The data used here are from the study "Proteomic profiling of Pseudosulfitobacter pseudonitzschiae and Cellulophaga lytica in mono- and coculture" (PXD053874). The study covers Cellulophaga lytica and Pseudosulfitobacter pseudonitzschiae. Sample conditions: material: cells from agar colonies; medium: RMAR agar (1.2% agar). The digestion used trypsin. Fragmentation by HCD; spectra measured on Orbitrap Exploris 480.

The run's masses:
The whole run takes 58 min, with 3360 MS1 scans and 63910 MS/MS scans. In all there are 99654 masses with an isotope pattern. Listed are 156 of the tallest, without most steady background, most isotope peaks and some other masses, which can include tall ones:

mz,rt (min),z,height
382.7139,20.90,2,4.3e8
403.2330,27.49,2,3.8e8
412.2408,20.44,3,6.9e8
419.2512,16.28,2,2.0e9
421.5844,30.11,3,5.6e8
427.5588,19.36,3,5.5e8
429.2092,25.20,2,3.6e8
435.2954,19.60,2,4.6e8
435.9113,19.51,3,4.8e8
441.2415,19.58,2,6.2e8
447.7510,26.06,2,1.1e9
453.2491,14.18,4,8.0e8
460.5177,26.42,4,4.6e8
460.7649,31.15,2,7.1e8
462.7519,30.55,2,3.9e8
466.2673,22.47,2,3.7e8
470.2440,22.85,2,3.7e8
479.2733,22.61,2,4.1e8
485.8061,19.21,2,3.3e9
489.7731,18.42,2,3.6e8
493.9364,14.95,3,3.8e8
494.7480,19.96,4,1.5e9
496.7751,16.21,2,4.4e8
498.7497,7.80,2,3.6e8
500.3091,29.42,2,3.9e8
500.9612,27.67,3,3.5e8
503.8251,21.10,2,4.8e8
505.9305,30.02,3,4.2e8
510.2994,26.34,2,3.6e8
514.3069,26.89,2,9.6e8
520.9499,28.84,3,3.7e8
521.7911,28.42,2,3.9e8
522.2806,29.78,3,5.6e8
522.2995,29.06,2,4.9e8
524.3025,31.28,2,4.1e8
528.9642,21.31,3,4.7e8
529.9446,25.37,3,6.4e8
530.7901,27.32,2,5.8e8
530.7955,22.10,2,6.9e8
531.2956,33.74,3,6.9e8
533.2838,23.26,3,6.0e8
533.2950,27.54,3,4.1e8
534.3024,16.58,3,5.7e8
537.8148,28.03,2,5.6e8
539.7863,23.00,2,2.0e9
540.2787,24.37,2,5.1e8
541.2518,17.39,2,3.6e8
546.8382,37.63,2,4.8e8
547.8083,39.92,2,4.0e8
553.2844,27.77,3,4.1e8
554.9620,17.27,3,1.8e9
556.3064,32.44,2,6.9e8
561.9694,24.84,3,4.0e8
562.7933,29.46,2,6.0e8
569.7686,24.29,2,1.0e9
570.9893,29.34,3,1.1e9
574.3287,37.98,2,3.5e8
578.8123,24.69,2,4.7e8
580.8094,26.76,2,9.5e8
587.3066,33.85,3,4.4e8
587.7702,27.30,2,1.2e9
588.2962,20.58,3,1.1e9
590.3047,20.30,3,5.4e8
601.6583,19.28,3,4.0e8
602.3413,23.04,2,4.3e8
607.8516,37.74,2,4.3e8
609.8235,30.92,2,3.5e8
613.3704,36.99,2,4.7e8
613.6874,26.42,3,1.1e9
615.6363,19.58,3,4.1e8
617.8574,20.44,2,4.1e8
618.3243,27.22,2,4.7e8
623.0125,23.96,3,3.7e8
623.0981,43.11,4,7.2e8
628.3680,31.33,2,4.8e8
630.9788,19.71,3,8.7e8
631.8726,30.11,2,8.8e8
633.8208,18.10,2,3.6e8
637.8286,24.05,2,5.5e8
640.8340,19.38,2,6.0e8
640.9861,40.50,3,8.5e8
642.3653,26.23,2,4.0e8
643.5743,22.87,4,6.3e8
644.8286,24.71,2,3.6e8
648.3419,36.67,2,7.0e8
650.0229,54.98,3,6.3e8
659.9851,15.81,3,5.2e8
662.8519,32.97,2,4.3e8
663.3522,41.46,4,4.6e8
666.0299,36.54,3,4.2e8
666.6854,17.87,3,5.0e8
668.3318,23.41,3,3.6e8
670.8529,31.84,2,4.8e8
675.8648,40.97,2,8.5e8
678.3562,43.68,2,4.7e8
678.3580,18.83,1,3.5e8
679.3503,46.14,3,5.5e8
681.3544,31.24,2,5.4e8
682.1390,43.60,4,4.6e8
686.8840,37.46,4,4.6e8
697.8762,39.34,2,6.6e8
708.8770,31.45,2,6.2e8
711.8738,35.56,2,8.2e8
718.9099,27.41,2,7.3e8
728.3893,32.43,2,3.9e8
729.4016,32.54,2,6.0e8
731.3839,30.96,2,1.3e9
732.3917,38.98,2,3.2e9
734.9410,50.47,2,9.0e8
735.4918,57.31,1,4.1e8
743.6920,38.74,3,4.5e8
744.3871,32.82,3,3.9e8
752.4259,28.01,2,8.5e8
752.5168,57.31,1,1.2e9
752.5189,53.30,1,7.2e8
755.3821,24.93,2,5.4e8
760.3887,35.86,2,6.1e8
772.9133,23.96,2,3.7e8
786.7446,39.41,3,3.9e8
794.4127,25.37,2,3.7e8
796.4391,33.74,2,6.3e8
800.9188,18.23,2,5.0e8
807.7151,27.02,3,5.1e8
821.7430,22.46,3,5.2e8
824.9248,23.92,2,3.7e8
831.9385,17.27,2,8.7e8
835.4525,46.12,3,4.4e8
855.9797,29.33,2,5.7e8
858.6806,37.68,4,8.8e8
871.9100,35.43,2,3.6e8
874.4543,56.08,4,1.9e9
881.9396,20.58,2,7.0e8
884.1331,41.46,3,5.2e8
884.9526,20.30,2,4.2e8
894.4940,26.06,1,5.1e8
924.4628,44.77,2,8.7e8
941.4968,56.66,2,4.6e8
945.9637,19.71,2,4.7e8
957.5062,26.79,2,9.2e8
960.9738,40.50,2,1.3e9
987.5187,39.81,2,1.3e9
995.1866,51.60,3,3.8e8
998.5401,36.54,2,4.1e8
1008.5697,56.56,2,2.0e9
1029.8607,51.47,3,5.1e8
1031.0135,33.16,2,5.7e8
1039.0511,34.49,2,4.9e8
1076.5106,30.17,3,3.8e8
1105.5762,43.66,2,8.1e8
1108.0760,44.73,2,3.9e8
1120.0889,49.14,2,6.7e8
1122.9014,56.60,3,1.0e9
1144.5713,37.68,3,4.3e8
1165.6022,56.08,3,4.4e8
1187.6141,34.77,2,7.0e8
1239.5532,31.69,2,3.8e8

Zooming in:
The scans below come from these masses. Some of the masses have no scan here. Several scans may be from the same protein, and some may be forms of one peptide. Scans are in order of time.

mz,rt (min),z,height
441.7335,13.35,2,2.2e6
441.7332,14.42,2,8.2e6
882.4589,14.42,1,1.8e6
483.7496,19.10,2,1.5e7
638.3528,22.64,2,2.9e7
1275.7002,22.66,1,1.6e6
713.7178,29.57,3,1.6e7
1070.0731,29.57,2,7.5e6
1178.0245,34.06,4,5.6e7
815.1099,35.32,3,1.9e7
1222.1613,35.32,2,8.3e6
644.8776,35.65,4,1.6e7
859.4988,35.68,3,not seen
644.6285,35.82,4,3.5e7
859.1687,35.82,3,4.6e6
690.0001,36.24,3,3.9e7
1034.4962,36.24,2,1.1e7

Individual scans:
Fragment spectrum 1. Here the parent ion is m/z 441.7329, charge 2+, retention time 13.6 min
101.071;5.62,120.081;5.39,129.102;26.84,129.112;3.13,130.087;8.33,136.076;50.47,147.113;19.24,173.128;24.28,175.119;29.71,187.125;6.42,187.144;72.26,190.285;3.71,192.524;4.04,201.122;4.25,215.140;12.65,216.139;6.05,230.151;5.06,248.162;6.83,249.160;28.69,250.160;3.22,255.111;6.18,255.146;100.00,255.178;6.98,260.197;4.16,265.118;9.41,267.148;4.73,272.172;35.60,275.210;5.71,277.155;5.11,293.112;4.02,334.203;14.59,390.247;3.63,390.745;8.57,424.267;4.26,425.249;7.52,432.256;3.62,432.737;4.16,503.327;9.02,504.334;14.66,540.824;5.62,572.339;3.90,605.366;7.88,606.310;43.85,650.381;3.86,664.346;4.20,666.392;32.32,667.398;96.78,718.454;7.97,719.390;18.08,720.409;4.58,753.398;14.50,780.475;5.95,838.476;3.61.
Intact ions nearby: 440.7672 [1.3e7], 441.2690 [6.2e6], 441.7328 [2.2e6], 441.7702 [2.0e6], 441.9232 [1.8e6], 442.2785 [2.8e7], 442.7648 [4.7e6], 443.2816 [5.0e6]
Candidates, best first: {"YLGSDVTK": 0.70}
Source protein: Putative outer membrane protein (Celly_1932, F0RD54), if the peptide is right
Marked peaks: y1-H2O at 129.102, y1-NH3 at 130.087, Y immonium at 136.076, y1 at 147.113, y2-H2O at 230.151, y2 at 248.162, a2 at 249.160, b2 at 277.155, y6 at 606.310, y7 at 719.390

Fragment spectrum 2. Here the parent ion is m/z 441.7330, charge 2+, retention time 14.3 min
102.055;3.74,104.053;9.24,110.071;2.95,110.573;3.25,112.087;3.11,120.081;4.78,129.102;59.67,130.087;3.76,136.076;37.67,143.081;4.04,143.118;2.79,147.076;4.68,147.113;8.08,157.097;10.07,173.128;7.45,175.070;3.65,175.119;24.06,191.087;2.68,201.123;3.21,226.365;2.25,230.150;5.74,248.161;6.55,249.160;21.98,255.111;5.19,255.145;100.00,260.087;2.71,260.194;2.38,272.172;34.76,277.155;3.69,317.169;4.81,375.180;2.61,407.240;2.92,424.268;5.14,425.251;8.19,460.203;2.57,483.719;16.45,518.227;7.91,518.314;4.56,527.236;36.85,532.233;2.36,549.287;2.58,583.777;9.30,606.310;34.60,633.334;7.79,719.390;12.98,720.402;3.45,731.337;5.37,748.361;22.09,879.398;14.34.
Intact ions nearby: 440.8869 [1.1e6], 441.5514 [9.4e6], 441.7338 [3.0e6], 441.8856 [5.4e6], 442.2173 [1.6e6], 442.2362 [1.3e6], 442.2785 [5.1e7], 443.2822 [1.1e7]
Candidates, best first: {"YLGSDVTK": 0.90}
Source protein: Putative outer membrane protein (Celly_1932, F0RD54)
Marked peaks: y1-H2O at 129.102, y1-NH3 at 130.087, Y immonium at 136.076, y1 at 147.113, y2-H2O at 230.150, y2 at 248.161, a2 at 249.160, int GSD at 260.087, b2 at 277.155, b5-H2O at 518.227, y5 at 549.287, y6 at 606.310, y7 at 719.390

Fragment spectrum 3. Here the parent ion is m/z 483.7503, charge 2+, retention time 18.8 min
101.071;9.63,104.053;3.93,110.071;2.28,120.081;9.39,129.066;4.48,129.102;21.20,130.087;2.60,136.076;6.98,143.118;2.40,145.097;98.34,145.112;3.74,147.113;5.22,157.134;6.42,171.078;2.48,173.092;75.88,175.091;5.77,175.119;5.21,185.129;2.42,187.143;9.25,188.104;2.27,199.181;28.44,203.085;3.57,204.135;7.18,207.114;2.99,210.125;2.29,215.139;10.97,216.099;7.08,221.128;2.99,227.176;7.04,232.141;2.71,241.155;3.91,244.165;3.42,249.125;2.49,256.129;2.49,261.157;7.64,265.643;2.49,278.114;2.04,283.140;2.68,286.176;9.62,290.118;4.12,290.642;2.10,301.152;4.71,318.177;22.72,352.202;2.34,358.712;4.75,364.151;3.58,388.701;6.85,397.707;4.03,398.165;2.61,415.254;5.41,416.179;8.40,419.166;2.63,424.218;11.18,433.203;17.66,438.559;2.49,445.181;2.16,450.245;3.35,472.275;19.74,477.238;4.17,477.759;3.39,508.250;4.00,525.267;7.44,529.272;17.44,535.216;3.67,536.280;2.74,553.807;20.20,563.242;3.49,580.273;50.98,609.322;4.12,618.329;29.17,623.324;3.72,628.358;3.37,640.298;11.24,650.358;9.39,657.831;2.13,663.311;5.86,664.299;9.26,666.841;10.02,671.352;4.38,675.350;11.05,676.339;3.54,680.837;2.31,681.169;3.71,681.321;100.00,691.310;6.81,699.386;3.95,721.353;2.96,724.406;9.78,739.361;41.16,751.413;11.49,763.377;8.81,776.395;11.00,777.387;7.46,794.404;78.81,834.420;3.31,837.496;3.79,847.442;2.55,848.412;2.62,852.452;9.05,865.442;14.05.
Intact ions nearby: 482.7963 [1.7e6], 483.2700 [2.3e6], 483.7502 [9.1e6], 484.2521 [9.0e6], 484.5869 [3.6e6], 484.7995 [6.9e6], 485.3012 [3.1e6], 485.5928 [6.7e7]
Candidates, best first: {"TALTFDNGK": 0.99}
Source protein: Putative outer membrane protein (Celly_1932, F0RD54)
Marked peaks: F immonium at 120.081, y1-H2O at 129.102, y1-NH3 at 130.087, a2 at 145.097, y1 at 147.113, int AL-CO at 157.134, b2 at 173.092, int AL at 185.129, int LT-CO at 187.143, y2 at 204.135, int LT at 215.139, int TF-CO at 221.128, int TF at 249.125, b3 at 286.176, y5++ at 290.642, y3-NH3 at 301.152, y3 at 318.177, int TFD at 364.151, y7-H2O++ at 388.701, y7++ at 397.707, y4-NH3 at 416.179, y8-H2O++ at 424.218, y4 at 433.203, int LTFD at 477.238, y5-NH3 at 563.242, y5 at 580.273, y6-H2O at 663.311, y6-NH3 at 664.299, y6 at 681.321, y7-H2O at 776.395, y7 at 794.404, y8-NH3 at 848.412, y8 at 865.442
Probable second peptide in the scan: IIVDTYGGK [z=2] - b2 at 227.176, y3 at 261.157, y5 at 525.267, y6 at 640.298, y7 at 739.361, y8 at 852.452

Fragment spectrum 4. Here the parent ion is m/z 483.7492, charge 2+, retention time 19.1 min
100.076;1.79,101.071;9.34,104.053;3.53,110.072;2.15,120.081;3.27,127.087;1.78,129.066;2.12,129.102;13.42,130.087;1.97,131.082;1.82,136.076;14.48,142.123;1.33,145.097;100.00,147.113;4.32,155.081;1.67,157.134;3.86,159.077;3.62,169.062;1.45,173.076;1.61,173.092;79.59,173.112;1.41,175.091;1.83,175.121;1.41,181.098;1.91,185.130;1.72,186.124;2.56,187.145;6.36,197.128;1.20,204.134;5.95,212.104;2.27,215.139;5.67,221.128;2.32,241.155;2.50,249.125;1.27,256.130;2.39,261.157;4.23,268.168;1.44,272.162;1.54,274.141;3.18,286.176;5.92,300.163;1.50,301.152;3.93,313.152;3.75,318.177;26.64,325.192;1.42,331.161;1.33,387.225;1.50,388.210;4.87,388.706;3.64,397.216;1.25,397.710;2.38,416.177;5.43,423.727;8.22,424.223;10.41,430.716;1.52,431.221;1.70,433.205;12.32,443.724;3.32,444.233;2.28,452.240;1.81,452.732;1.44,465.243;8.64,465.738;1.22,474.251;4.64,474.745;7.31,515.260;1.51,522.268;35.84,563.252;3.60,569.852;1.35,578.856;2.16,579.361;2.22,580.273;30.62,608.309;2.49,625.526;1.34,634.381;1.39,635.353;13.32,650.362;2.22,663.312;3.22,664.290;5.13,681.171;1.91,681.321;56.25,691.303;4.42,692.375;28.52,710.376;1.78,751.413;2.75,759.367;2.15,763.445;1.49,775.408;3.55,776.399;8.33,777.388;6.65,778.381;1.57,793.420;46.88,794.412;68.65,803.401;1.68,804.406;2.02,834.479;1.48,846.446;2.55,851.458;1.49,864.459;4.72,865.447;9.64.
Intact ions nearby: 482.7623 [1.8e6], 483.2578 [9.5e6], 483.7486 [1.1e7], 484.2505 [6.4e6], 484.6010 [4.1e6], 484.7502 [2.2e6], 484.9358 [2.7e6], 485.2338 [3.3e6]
The same precursor as scan 3 and at about the same time. The peaks in common include scan 3's y2, y3, y4, y5, y6, y7, y7++ and y8.
Candidates, best first: {"TALTFDNGK": 0.99}
Source protein: Putative outer membrane protein (Celly_1932, F0RD54)
Marked peaks: F immonium at 120.081, y1-H2O at 129.102, y1-NH3 at 130.087, a2 at 145.097, y1 at 147.113, b2-H2O at 155.081, int AL-CO at 157.134, b2 at 173.092, int AL at 185.130, y2-H2O at 186.124, int LT-CO at 187.145, int LT-H2O at 197.128, y2 at 204.134, int LT at 215.139, int TF-CO at 221.128, int TF at 249.125, b3-H2O at 268.168, b3 at 286.176, y3-NH3 at 301.152, y3 at 318.177, b4 at 387.225, y7-H2O++ at 388.706, y7++ at 397.710, y4-NH3 at 416.177, y8-H2O++ at 424.223, y4 at 433.205, p-H2O++ at 474.745, y5-NH3 at 563.252, y5 at 580.273, y6-H2O at 663.312, y6-NH3 at 664.290, y6 at 681.321, y7-H2O at 776.399, y7 at 794.412, y8 at 865.447
Probable second peptide in the scan: TATGLGFGGGK [z=2] - y3 at 261.157, b3 at 274.141, b4 at 331.161, y5 at 465.243, y6 at 522.268, y7 at 635.353, y8 at 692.375, y9 at 793.420, y10 at 864.459

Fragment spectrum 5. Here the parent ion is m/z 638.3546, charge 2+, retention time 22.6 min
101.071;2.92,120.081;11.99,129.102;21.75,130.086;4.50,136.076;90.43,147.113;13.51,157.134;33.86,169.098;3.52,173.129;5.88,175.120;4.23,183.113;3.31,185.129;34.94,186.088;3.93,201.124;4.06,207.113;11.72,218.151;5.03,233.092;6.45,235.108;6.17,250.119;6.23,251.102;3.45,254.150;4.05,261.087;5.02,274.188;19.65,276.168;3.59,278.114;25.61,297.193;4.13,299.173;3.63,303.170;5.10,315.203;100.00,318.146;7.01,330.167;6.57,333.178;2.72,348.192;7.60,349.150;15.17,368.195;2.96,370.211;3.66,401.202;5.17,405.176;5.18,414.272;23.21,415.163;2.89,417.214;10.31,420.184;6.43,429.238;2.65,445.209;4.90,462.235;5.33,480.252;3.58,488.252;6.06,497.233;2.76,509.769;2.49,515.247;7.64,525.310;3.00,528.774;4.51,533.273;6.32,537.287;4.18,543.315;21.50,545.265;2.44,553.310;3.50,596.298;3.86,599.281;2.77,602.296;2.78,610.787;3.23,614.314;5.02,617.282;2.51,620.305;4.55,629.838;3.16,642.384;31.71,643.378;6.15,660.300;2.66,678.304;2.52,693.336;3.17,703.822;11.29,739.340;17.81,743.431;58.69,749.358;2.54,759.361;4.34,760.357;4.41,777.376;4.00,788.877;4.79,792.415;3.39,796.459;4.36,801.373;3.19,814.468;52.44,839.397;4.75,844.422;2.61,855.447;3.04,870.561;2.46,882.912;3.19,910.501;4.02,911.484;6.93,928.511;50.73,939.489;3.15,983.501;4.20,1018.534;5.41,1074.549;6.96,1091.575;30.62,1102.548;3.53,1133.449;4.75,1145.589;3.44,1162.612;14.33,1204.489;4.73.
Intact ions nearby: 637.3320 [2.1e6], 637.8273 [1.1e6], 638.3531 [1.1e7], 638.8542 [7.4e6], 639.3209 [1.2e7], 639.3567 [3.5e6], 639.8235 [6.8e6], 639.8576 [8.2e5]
Candidates, best first: {"LAYNATVEVPAK": 0.99}
Source protein: Putative outer membrane protein (Celly_1932, F0RD54)
Marked peaks: y1-H2O at 129.102, y1-NH3 at 130.086, Y immonium at 136.076, y1 at 147.113, a2 at 157.134, int PA at 169.098, b2 at 185.129, int NA at 186.088, y2-NH3 at 201.124, int AY-CO at 207.113, y2 at 218.151, int AY at 235.108, int YN-CO at 250.119, int YN at 278.114, y3-H2O at 297.193, y3 at 315.203, int TVE at 330.167, b3 at 348.192, int AYN at 349.150, int ATVE at 401.202, y4 at 414.272, int TVEV at 429.238, b4-NH3 at 445.209, b4 at 462.235, b5 at 533.273, y10-H2O++ at 537.287, y5 at 543.315, p-NH3++ at 629.838, y6 at 642.384, y7 at 743.431, y8-H2O at 796.459, y8 at 814.468, b8-H2O at 844.422, y9-H2O at 910.501, y9-NH3 at 911.484, y9 at 928.511, y10-NH3 at 1074.549, y10 at 1091.575, y11-NH3 at 1145.589, y11 at 1162.612

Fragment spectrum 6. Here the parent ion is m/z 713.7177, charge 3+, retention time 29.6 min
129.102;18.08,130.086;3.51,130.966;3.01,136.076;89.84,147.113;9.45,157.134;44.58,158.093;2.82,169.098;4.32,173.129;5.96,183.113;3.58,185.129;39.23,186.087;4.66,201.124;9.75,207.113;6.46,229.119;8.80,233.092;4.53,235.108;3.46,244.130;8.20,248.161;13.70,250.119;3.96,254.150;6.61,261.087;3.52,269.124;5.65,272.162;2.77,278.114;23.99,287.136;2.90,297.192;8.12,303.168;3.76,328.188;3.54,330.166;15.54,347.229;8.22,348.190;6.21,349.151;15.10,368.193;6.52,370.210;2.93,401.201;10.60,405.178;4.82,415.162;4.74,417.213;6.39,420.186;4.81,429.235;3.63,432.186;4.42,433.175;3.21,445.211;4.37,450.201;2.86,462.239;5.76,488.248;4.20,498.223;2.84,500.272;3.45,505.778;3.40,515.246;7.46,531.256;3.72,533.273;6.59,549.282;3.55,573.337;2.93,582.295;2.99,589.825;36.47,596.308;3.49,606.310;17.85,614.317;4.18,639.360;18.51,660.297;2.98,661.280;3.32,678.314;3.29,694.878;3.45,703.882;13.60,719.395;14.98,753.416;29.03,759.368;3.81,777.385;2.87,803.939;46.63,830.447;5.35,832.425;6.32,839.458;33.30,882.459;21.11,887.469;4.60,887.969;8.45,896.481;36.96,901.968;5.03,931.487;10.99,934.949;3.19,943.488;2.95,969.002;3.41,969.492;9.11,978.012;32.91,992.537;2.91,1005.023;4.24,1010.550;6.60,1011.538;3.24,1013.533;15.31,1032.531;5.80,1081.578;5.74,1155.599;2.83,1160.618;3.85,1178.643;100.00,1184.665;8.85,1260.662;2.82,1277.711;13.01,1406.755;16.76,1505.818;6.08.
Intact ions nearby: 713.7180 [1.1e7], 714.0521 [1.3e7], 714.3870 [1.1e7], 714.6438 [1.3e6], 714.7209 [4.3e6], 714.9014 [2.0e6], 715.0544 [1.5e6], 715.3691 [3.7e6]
Compared with scan 5, this peptide measures about 863.44 Da heavier. The peaks in common include scan 5's b2, b3, b4, b5 and y1. Shifted by that mass: that scan's y3 to 1178.643 (y11 here), y4 to 1277.711 (y12 here), y5 to 1406.755 (y13 here), y6 to 1505.818 (y14 here).
Candidates, best first: {"LAYNATVEVPAKYLGSDVTK": 0.99}
Source protein: Putative outer membrane protein (Celly_1932, F0RD54)
Marked peaks: y1-H2O at 129.102, y1-NH3 at 130.086, Y immonium at 136.076, y1 at 147.113, a2 at 157.134, int NA-CO at 158.093, int PA at 169.098, int TV-CO at 173.129, int TV-H2O at 183.113, b2 at 185.129, int NA at 186.087, int TV at 201.124, int AY-CO at 207.113, int VE at 229.119, int AY at 235.108, y2 at 248.161, int YN-CO at 250.119, int ATV-H2O at 254.150, int NAT-H2O at 269.124, int ATV at 272.162, int YN at 278.114, int NAT at 287.136, int PAK at 297.192, int VEV at 328.188, int TVE at 330.166, y3 at 347.229, b3 at 348.190, int AYN at 349.151, int ATVE at 401.201, int AYNA at 420.186, int TVEV at 429.235, b4-NH3 at 445.211, int YNAT at 450.201, b4 at 462.239, y9++ at 505.778, b5 at 533.273, int PAKYL at 573.337, y11++ at 589.825, y6 at 606.310, y12++ at 639.360, y13-H2O++ at 694.878, y13++ at 703.882, y7 at 719.395, y14++ at 753.416, y15++ at 803.939, b16-H2O++ at 830.447, y8 at 882.459, y17-H2O++ at 887.469, y17-H2O++ M+1 at 887.969, y17++ at 896.481, b9-H2O at 943.488, y18-H2O++ at 969.002, y18-NH3++ at 969.492, y18++ at 978.012, y9-H2O at 992.537, y19-NH3++ at 1005.023, y9 at 1010.550, y19++ at 1013.533, y11 at 1178.643, y12 at 1277.711, y13 at 1406.755, y14 at 1505.818

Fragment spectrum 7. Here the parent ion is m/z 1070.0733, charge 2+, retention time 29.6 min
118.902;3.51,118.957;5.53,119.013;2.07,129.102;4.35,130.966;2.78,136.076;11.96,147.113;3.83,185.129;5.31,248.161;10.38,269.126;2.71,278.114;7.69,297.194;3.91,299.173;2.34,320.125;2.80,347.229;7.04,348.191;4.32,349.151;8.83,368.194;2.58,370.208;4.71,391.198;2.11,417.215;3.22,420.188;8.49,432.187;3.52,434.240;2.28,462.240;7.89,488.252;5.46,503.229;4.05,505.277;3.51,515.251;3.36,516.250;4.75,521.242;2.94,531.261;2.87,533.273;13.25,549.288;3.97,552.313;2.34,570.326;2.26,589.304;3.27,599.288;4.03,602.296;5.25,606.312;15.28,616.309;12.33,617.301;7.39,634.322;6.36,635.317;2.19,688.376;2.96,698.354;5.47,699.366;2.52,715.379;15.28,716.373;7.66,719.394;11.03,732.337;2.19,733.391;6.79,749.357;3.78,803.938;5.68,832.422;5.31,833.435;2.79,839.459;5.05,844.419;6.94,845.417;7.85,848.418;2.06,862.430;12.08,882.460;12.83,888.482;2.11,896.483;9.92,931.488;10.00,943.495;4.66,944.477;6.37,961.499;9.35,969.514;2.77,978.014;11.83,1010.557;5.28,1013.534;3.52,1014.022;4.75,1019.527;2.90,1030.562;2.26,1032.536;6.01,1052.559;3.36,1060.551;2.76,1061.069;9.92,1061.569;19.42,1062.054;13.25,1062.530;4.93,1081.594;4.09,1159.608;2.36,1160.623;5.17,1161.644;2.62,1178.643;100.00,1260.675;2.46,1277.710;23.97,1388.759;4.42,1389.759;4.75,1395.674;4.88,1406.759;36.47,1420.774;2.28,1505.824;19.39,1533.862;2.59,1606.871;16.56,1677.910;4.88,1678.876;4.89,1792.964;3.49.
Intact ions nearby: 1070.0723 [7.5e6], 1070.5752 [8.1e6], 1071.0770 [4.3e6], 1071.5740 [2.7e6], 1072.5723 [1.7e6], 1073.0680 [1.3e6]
The same neutral mass as scan 6, in a different charge state and at about the same time. Recurring here: scan 6's y11, y12, y13, y14, y15++, y17++, y18++ and y19++.
Candidates, best first: {"LAYNATVEVPAKYLGSDVTK": 0.99}
Source protein: Putative outer membrane protein (Celly_1932, F0RD54)
Marked peaks: y1-H2O at 129.102, Y immonium at 136.076, y1 at 147.113, b2 at 185.129, y2 at 248.161, int YN at 278.114, int PAK at 297.194, y3 at 347.229, b3 at 348.191, int AYN at 349.151, int AYNA at 420.188, a4 at 434.240, b4 at 462.240, a5 at 505.277, b5-NH3 at 516.250, b5 at 533.273, y5 at 549.288, y6 at 606.312, b6-H2O at 616.309, b6-NH3 at 617.301, b6 at 634.322, b7-H2O at 715.379, b7-NH3 at 716.373, y7 at 719.394, b7 at 733.391, y15++ at 803.938, b16++ at 839.459, b8-H2O at 844.419, b8-NH3 at 845.417, b8 at 862.430, y8 at 882.460, y17++ at 896.483, b9-H2O at 943.495, b9-NH3 at 944.477, b9 at 961.499, y18++ at 978.014, y9 at 1010.557, y19++ at 1013.534, p-H2O++ at 1061.069, p-NH3++ at 1061.569, y10 at 1081.594, y11-H2O at 1160.623, y11 at 1178.643, y12-NH3 at 1260.675, y12 at 1277.710, y13-H2O at 1388.759, y13-H2O M+1 at 1389.759, y13 at 1406.759, y14 at 1505.824, y15 at 1606.871, b16 at 1677.910

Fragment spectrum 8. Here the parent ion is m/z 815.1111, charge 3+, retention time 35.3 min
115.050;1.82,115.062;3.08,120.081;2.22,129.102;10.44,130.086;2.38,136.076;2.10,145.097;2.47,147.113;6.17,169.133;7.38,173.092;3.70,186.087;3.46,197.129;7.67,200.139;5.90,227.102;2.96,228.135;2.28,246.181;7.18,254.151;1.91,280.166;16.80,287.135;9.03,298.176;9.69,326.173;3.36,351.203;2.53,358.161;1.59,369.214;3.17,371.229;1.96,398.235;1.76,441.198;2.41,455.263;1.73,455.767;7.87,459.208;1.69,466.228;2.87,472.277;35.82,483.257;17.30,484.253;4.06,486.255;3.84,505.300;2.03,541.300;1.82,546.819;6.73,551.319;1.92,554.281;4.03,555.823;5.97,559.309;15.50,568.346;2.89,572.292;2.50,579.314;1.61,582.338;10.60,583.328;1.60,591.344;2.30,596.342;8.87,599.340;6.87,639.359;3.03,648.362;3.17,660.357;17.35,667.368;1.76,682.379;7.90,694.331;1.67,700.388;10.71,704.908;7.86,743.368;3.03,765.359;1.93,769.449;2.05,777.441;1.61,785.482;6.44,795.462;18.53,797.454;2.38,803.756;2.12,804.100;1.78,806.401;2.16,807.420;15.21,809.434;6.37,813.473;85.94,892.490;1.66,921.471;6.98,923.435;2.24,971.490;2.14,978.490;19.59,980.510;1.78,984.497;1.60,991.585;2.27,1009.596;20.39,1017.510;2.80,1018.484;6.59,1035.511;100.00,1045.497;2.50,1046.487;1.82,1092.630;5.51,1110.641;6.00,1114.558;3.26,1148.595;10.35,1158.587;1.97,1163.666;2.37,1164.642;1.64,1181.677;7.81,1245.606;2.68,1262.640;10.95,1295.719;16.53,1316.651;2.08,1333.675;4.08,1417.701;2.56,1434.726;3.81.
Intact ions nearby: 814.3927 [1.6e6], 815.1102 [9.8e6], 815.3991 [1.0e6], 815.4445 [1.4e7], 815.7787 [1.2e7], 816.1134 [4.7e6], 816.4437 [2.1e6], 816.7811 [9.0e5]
Candidates, best first: {"KLEDLTIPVTANIGGNFTSPEVK": 0.99}
Source protein: Putative outer membrane protein (Celly_1932, F0RD54)
Marked peaks: int GG at 115.050, F immonium at 120.081, y1-H2O at 129.102, y1-NH3 at 130.086, int TA-CO at 145.097, y1 at 147.113, int PV-CO at 169.133, int TA at 173.092, int AN at 186.087, int PV at 197.129, int NI-CO at 200.139, int PE at 227.102, int NI at 228.135, y2 at 246.181, int PVT-H2O at 280.166, int TAN at 287.135, int PVT at 298.176, int PEV at 326.173, int LED at 358.161, int PVTA at 369.214, b3 at 371.229, b7-H2O++ at 398.235, b8++ at 455.767, int EDLT at 459.208, y4 at 472.277, int PVTAN at 483.257, b4 at 486.255, b9++ at 505.300, y5-H2O at 541.300, b10-H2O++ at 546.819, b10++ at 555.823, y5 at 559.309, b11-H2O++ at 582.338, b11++ at 591.344, int PVTANI at 596.342, b5 at 599.340, b12-H2O++ at 639.359, b12++ at 648.362, y6 at 660.357, b6-H2O at 682.379, b6 at 700.388, b13++ at 704.908, a7 at 785.482, b7-H2O at 795.462, y7 at 807.420, p-NH3+++ at 809.434, b7 at 813.473, b17++ at 892.490, y8 at 921.471, y9 at 978.490, b9-H2O at 991.585, b9 at 1009.596, y10-H2O at 1017.510, y10-NH3 at 1018.484, y10 at 1035.511, b10-H2O at 1092.630, b10 at 1110.641, y11 at 1148.595, b11-H2O at 1163.666, b11-NH3 at 1164.642, b11 at 1181.677, y12-NH3 at 1245.606, y12 at 1262.640, b12 at 1295.719, y13-NH3 at 1316.651, y13 at 1333.675, y14-NH3 at 1417.701, y14 at 1434.726

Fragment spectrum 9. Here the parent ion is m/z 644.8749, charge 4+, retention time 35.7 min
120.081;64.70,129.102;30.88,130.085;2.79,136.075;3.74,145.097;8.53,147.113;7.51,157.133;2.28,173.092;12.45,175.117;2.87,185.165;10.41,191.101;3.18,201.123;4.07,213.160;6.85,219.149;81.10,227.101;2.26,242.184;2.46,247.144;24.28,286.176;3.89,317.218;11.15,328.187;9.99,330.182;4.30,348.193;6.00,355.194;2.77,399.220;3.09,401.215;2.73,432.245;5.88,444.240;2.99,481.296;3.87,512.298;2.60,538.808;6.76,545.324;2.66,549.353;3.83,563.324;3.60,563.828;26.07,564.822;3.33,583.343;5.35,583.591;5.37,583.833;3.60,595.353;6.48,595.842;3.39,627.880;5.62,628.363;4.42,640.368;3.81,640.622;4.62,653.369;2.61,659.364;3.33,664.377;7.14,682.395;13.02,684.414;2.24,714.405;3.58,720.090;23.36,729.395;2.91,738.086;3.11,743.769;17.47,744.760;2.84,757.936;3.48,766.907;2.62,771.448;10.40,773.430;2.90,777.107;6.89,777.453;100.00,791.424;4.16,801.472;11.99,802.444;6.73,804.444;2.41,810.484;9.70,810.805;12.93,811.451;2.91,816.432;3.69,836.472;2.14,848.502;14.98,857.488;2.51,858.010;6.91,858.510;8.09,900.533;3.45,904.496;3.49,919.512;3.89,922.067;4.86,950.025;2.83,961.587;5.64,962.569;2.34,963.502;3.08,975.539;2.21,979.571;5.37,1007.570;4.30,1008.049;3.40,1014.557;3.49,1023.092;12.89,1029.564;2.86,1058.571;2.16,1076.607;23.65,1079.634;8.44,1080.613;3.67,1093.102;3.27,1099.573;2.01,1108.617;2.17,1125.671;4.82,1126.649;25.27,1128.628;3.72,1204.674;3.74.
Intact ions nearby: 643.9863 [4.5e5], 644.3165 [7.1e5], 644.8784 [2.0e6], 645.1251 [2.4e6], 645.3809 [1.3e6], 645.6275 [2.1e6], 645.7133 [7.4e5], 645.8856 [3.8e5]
Candidates, best first: {"FVTALSDKLSFLKPEKLNLN[Deamidated]GLK": 0.98}
Source protein: Putative outer membrane protein (Celly_1932, F0RD54)
Marked peaks: F immonium at 120.081, y1-H2O at 129.102, y1-NH3 at 130.085, int TA-CO at 145.097, y1 at 147.113, int TA at 173.092, int VT at 201.123, a2 at 219.149, int PE at 227.101, b2 at 247.144, int TAL at 286.176, y3 at 317.218, b3-H2O at 330.182, b3 at 348.193, b4-H2O at 401.215, y4 at 432.245, y5 at 545.324, y10++ at 563.828, y21++++ at 583.343, y21++++ M+1 at 583.591, y11++ at 627.880, p-H2O++++ at 640.368, p-NH3++++ at 640.622, b12-NH3++ at 653.369, y6 at 659.364, y18+++ at 682.395, y12++ at 684.414, y19+++ at 720.090, y20+++ at 743.769, y13++ at 757.936, y21+++ at 777.453, y14++ at 801.472, y22+++ at 810.484, b22+++ at 810.805, y15++ at 858.010, y15++ M+1 at 858.510, y16++ at 922.067, b9 at 975.539, y17++ at 979.571, b18-H2O++ at 1007.570, b18-NH3++ at 1008.049, y18-NH3++ at 1014.557, y18++ at 1023.092, y19++ at 1079.634, y10-H2O at 1108.617, y10 at 1126.649

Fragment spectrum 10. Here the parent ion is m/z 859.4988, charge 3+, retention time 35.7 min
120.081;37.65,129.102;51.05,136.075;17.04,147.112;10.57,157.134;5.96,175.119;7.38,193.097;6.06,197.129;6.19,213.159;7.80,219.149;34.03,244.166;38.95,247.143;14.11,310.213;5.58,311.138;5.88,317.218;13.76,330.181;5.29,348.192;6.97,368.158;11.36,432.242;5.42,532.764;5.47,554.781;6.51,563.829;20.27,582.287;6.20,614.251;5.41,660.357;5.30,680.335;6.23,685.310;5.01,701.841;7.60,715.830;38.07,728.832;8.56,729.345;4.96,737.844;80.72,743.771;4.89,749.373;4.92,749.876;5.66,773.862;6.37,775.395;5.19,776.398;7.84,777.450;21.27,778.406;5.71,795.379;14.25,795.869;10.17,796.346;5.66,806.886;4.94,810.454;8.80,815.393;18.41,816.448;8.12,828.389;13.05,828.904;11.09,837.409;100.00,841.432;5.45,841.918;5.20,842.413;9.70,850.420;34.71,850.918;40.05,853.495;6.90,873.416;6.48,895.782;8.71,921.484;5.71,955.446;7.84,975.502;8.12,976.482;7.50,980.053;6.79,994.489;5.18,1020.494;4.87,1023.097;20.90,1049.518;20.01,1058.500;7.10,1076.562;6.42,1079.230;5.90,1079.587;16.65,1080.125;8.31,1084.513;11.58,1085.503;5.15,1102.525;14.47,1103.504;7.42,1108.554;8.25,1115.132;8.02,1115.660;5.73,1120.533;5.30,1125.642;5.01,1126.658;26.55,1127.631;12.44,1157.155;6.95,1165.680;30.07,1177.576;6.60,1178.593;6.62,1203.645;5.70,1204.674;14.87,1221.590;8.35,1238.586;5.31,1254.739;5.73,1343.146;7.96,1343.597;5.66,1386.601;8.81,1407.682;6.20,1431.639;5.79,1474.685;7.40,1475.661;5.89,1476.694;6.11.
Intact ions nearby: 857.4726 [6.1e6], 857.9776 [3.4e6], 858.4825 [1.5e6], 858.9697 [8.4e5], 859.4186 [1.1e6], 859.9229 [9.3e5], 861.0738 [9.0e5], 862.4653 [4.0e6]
Same neutral mass as scan 9, in a different charge state and at about the same time. The peaks in common include scan 9's y1, y3, y4, y10, y10++, y18++, y20+++ and y21+++.
Candidates, best first: {"FVTALSDKLSFLKPEKLNLN[Deamidated]GLK": 0.85}
Source protein: Putative outer membrane protein (Celly_1932, F0RD54)
Marked peaks: F immonium at 120.081, y1-H2O at 129.102, y1 at 147.112, a2 at 219.149, b2 at 247.143, y3 at 317.218, b3-H2O at 330.181, b3 at 348.192, y4 at 432.242, y10++ at 563.829, y20+++ at 743.771, y21+++ at 777.450, p-H2O+++ at 853.495, y18++ at 1023.097, y20++ at 1115.132, y10 at 1126.658, y21-NH3++ at 1157.155, y21++ at 1165.680, y11 at 1254.739

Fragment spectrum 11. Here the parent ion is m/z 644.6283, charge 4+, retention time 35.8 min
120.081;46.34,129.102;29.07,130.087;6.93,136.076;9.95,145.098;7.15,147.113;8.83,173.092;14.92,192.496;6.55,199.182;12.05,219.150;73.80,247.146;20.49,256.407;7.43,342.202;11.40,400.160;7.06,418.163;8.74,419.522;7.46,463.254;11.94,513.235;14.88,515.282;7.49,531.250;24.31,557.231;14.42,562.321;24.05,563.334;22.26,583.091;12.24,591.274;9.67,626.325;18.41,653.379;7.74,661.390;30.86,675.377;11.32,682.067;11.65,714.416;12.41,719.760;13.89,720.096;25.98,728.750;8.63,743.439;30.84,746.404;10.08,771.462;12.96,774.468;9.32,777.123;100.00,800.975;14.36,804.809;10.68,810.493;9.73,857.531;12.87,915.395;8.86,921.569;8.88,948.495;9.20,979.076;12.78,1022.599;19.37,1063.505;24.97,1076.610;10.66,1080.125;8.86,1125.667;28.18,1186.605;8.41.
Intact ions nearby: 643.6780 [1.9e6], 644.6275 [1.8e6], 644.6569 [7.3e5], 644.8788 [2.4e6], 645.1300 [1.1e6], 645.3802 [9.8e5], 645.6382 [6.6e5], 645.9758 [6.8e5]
Compared with scan 9, the neutral mass is about 0.99 Da lighter. Shared peaks include scan 9's b2 and y1. Shifted by that mass, divided by the ion's charge: that scan's y10 to 1125.667, y10++ to 563.334, y14++ to 800.975, y15++ to 857.531, y16++ to 921.569.
Candidates, best first: {"FVTALSDKLSFLKPEKLNLNGLK": 0.99}
Source protein: Putative outer membrane protein (Celly_1932, F0RD54)
Marked peaks: F immonium at 120.081, y1-H2O at 129.102, y1-NH3 at 130.087, int TA-CO at 145.098, y1 at 147.113, int TA at 173.092, a2 at 219.150, b2 at 247.146, y10++ at 563.334, y21++++ at 583.091, y18+++ at 682.067, y19+++ at 719.760, y19+++ M+1 at 720.096, y20+++ at 743.439, y7 at 771.462, y21+++ at 777.123, y14++ at 800.975, y15++ at 857.531, y16++ at 921.569, y17++ at 979.076, y18++ at 1022.599, y10 at 1125.667

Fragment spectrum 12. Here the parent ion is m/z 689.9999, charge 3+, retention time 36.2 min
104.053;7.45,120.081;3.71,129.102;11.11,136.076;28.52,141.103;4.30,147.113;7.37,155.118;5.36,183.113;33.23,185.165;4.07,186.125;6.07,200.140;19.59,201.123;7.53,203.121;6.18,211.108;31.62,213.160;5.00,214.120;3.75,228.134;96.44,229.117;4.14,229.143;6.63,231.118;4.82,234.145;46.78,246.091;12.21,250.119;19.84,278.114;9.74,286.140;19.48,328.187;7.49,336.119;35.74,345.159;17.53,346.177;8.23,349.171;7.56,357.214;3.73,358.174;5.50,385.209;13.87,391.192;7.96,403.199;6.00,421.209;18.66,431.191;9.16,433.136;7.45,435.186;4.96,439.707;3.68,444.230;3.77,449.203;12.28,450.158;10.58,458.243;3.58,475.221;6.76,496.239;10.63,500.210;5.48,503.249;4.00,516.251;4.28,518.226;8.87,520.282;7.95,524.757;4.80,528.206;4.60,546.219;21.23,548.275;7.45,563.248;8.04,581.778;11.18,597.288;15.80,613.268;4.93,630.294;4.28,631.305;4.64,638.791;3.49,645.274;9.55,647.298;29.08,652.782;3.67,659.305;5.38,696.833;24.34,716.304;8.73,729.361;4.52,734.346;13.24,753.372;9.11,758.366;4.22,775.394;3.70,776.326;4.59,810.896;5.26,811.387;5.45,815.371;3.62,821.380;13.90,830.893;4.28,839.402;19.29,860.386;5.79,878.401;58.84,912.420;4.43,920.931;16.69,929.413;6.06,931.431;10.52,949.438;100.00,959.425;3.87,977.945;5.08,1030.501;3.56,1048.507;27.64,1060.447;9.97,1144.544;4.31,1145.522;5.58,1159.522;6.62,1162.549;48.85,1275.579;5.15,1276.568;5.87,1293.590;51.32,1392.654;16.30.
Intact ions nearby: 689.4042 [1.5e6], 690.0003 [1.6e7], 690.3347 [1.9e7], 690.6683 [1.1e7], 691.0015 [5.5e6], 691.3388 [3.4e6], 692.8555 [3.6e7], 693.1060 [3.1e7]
Candidates, best first: {"LNYGDIVMNVAGSHTFDSK": 0.99}
Source protein: Putative outer membrane protein (Celly_1932, F0RD54)
Marked peaks: M immonium at 104.053, F immonium at 120.081, y1-H2O at 129.102, Y immonium at 136.076, y1 at 147.113, int IV-CO at 185.165, int NV-CO at 186.125, a2 at 200.140, int DI-CO at 201.123, int VM-CO at 203.121, b2-NH3 at 211.108, int IV at 213.160, int NV at 214.120, b2 at 228.134, int DI at 229.117, int VM at 231.118, y2 at 234.145, int MN at 246.091, int NY-CO at 250.119, int NY at 278.114, int GDI at 286.140, int DIV at 328.187, int YGD at 336.119, int VMN at 345.159, y3 at 349.171, int GDIV at 385.209, b4-NH3 at 431.191, y8++ at 439.707, int VMNV at 444.230, int YGDI at 449.203, int IVMN at 458.243, y9++ at 475.221, y4 at 496.239, y10++ at 524.757, b5-NH3 at 546.219, b5 at 563.248, y11++ at 581.778, y5 at 597.288, y12-NH3++ at 638.791, y12++ at 647.298, b6-NH3 at 659.305, y13++ at 696.833, y6 at 734.346, y14++ at 753.372, b7-NH3 at 758.366, b7 at 775.394, y15++ at 810.896, y7 at 821.380, y16-NH3++ at 830.893, y16++ at 839.402, y8-H2O at 860.386, y8 at 878.401, y17-NH3++ at 912.420, y17++ at 920.931, y9-H2O at 931.431, y9 at 949.438, y18++ at 977.945, y10-H2O at 1030.501, y10 at 1048.507, y11-H2O at 1144.544, y11-NH3 at 1145.522, y11 at 1162.549, y12-H2O at 1275.579, y12-NH3 at 1276.568, y12 at 1293.590, y13 at 1392.654

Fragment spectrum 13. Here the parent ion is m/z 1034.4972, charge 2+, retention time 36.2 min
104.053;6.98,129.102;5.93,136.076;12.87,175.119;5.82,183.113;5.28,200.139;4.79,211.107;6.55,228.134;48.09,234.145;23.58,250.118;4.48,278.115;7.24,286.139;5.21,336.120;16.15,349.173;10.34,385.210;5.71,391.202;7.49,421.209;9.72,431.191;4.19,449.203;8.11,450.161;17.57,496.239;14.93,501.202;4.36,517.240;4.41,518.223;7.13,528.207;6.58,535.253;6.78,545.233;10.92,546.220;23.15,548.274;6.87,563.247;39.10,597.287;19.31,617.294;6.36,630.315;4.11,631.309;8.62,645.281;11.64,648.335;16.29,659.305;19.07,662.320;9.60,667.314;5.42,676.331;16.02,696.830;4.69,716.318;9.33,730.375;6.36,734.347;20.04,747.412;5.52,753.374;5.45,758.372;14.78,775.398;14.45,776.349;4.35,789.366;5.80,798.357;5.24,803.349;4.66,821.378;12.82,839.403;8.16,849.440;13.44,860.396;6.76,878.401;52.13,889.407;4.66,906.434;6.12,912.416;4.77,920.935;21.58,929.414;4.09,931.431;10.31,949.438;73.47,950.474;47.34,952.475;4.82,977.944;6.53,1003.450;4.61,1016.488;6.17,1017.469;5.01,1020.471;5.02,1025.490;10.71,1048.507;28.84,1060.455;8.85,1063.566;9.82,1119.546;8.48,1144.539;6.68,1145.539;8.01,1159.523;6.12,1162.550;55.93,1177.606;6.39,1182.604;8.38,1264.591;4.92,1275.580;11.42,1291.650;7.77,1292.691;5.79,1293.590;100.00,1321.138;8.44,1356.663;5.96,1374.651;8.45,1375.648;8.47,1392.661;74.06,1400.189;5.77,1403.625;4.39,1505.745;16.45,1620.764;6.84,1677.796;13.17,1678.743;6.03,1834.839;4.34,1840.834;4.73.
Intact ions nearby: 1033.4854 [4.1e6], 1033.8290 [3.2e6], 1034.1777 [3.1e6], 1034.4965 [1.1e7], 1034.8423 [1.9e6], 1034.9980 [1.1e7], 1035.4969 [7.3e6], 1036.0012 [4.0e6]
The same neutral mass as scan 12, at another charge and at about the same time. Shared peaks include scan 12's y11, y12, y13, y13++, y14++, y16++, y17++ and y18++.
Candidates, best first: {"LNYGDIVMNVAGSHTFDSK": 0.99}
Source protein: Putative outer membrane protein (Celly_1932, F0RD54)
Marked peaks: M immonium at 104.053, y1-H2O at 129.102, Y immonium at 136.076, a2 at 200.139, b2-NH3 at 211.107, b2 at 228.134, y2 at 234.145, int NY-CO at 250.118, int NY at 278.115, int GDI at 286.139, int YGD at 336.120, y3 at 349.173, int GDIV at 385.210, b3 at 391.202, b4-NH3 at 431.191, int YGDI at 449.203, int NYGD at 450.161, y4 at 496.239, a5 at 535.253, b5-H2O at 545.233, b5-NH3 at 546.220, b5 at 563.247, y5 at 597.287, a6 at 648.335, b6-NH3 at 659.305, b6 at 676.331, y13++ at 696.830, y6 at 734.347, y14++ at 753.374, b7-NH3 at 758.372, b7 at 775.398, y7 at 821.378, y16++ at 839.403, y8 at 878.401, b8-NH3 at 889.407, b8 at 906.434, y17-NH3++ at 912.416, y17++ at 920.935, y9-H2O at 931.431, y9 at 949.438, y18++ at 977.944, b9-NH3 at 1003.450, b9 at 1020.471, p-H2O++ at 1025.490, y10 at 1048.507, b10 at 1119.546, y11-H2O at 1144.539, y11-H2O M+1 at 1145.539, y11 at 1162.550, y12-H2O at 1275.580, y12 at 1293.590, y13-H2O at 1374.651, y13-NH3 at 1375.648, y13 at 1392.661, y14 at 1505.745, y15 at 1620.764, y16 at 1677.796, b17 at 1834.839, y17 at 1840.834

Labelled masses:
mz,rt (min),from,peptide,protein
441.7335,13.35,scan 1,YLGSDVTK (uncertain),"Putative outer membrane protein (F0RD54), if the peptide is right"
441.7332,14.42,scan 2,YLGSDVTK,Putative outer membrane protein (F0RD54)
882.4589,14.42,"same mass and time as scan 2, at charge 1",YLGSDVTK,Putative outer membrane protein (F0RD54)
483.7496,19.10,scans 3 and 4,TALTFDNGK,Putative outer membrane protein (F0RD54)
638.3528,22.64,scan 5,LAYNATVEVPAK,Putative outer membrane protein (F0RD54)
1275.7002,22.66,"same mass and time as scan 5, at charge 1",LAYNATVEVPAK,Putative outer membrane protein (F0RD54)
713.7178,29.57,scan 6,LAYNATVEVPAKYLGSDVTK,Putative outer membrane protein (F0RD54)
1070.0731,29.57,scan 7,LAYNATVEVPAKYLGSDVTK,Putative outer membrane protein (F0RD54)
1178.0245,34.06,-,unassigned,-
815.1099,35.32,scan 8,KLEDLTIPVTANIGGNFTSPEVK,Putative outer membrane protein (F0RD54)
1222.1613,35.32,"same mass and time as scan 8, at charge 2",KLEDLTIPVTANIGGNFTSPEVK,Putative outer membrane protein (F0RD54)
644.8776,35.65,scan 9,FVTALSDKLSFLKPEKLNLN[Deamidated]GLK,Putative outer membrane protein (F0RD54)
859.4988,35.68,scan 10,FVTALSDKLSFLKPEKLNLN[Deamidated]GLK,Putative outer membrane protein (F0RD54)
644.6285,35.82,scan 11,FVTALSDKLSFLKPEKLNLNGLK,Putative outer membrane protein (F0RD54)
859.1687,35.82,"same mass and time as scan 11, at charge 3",FVTALSDKLSFLKPEKLNLNGLK,Putative outer membrane protein (F0RD54)
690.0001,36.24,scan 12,LNYGDIVMNVAGSHTFDSK,Putative outer membrane protein (F0RD54)
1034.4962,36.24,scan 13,LNYGDIVMNVAGSHTFDSK,Putative outer membrane protein (F0RD54)

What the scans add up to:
- Scans 2, 3, 4, 5, 6, 7, 8, 9, 10, 11, 12 and 13: 7 peptides of Putative outer membrane protein (Celly_1932, F0RD54). These scans cover residues 691-722, 730-768 and 777-799 of its 912 residues. Scan 1 may belong here too.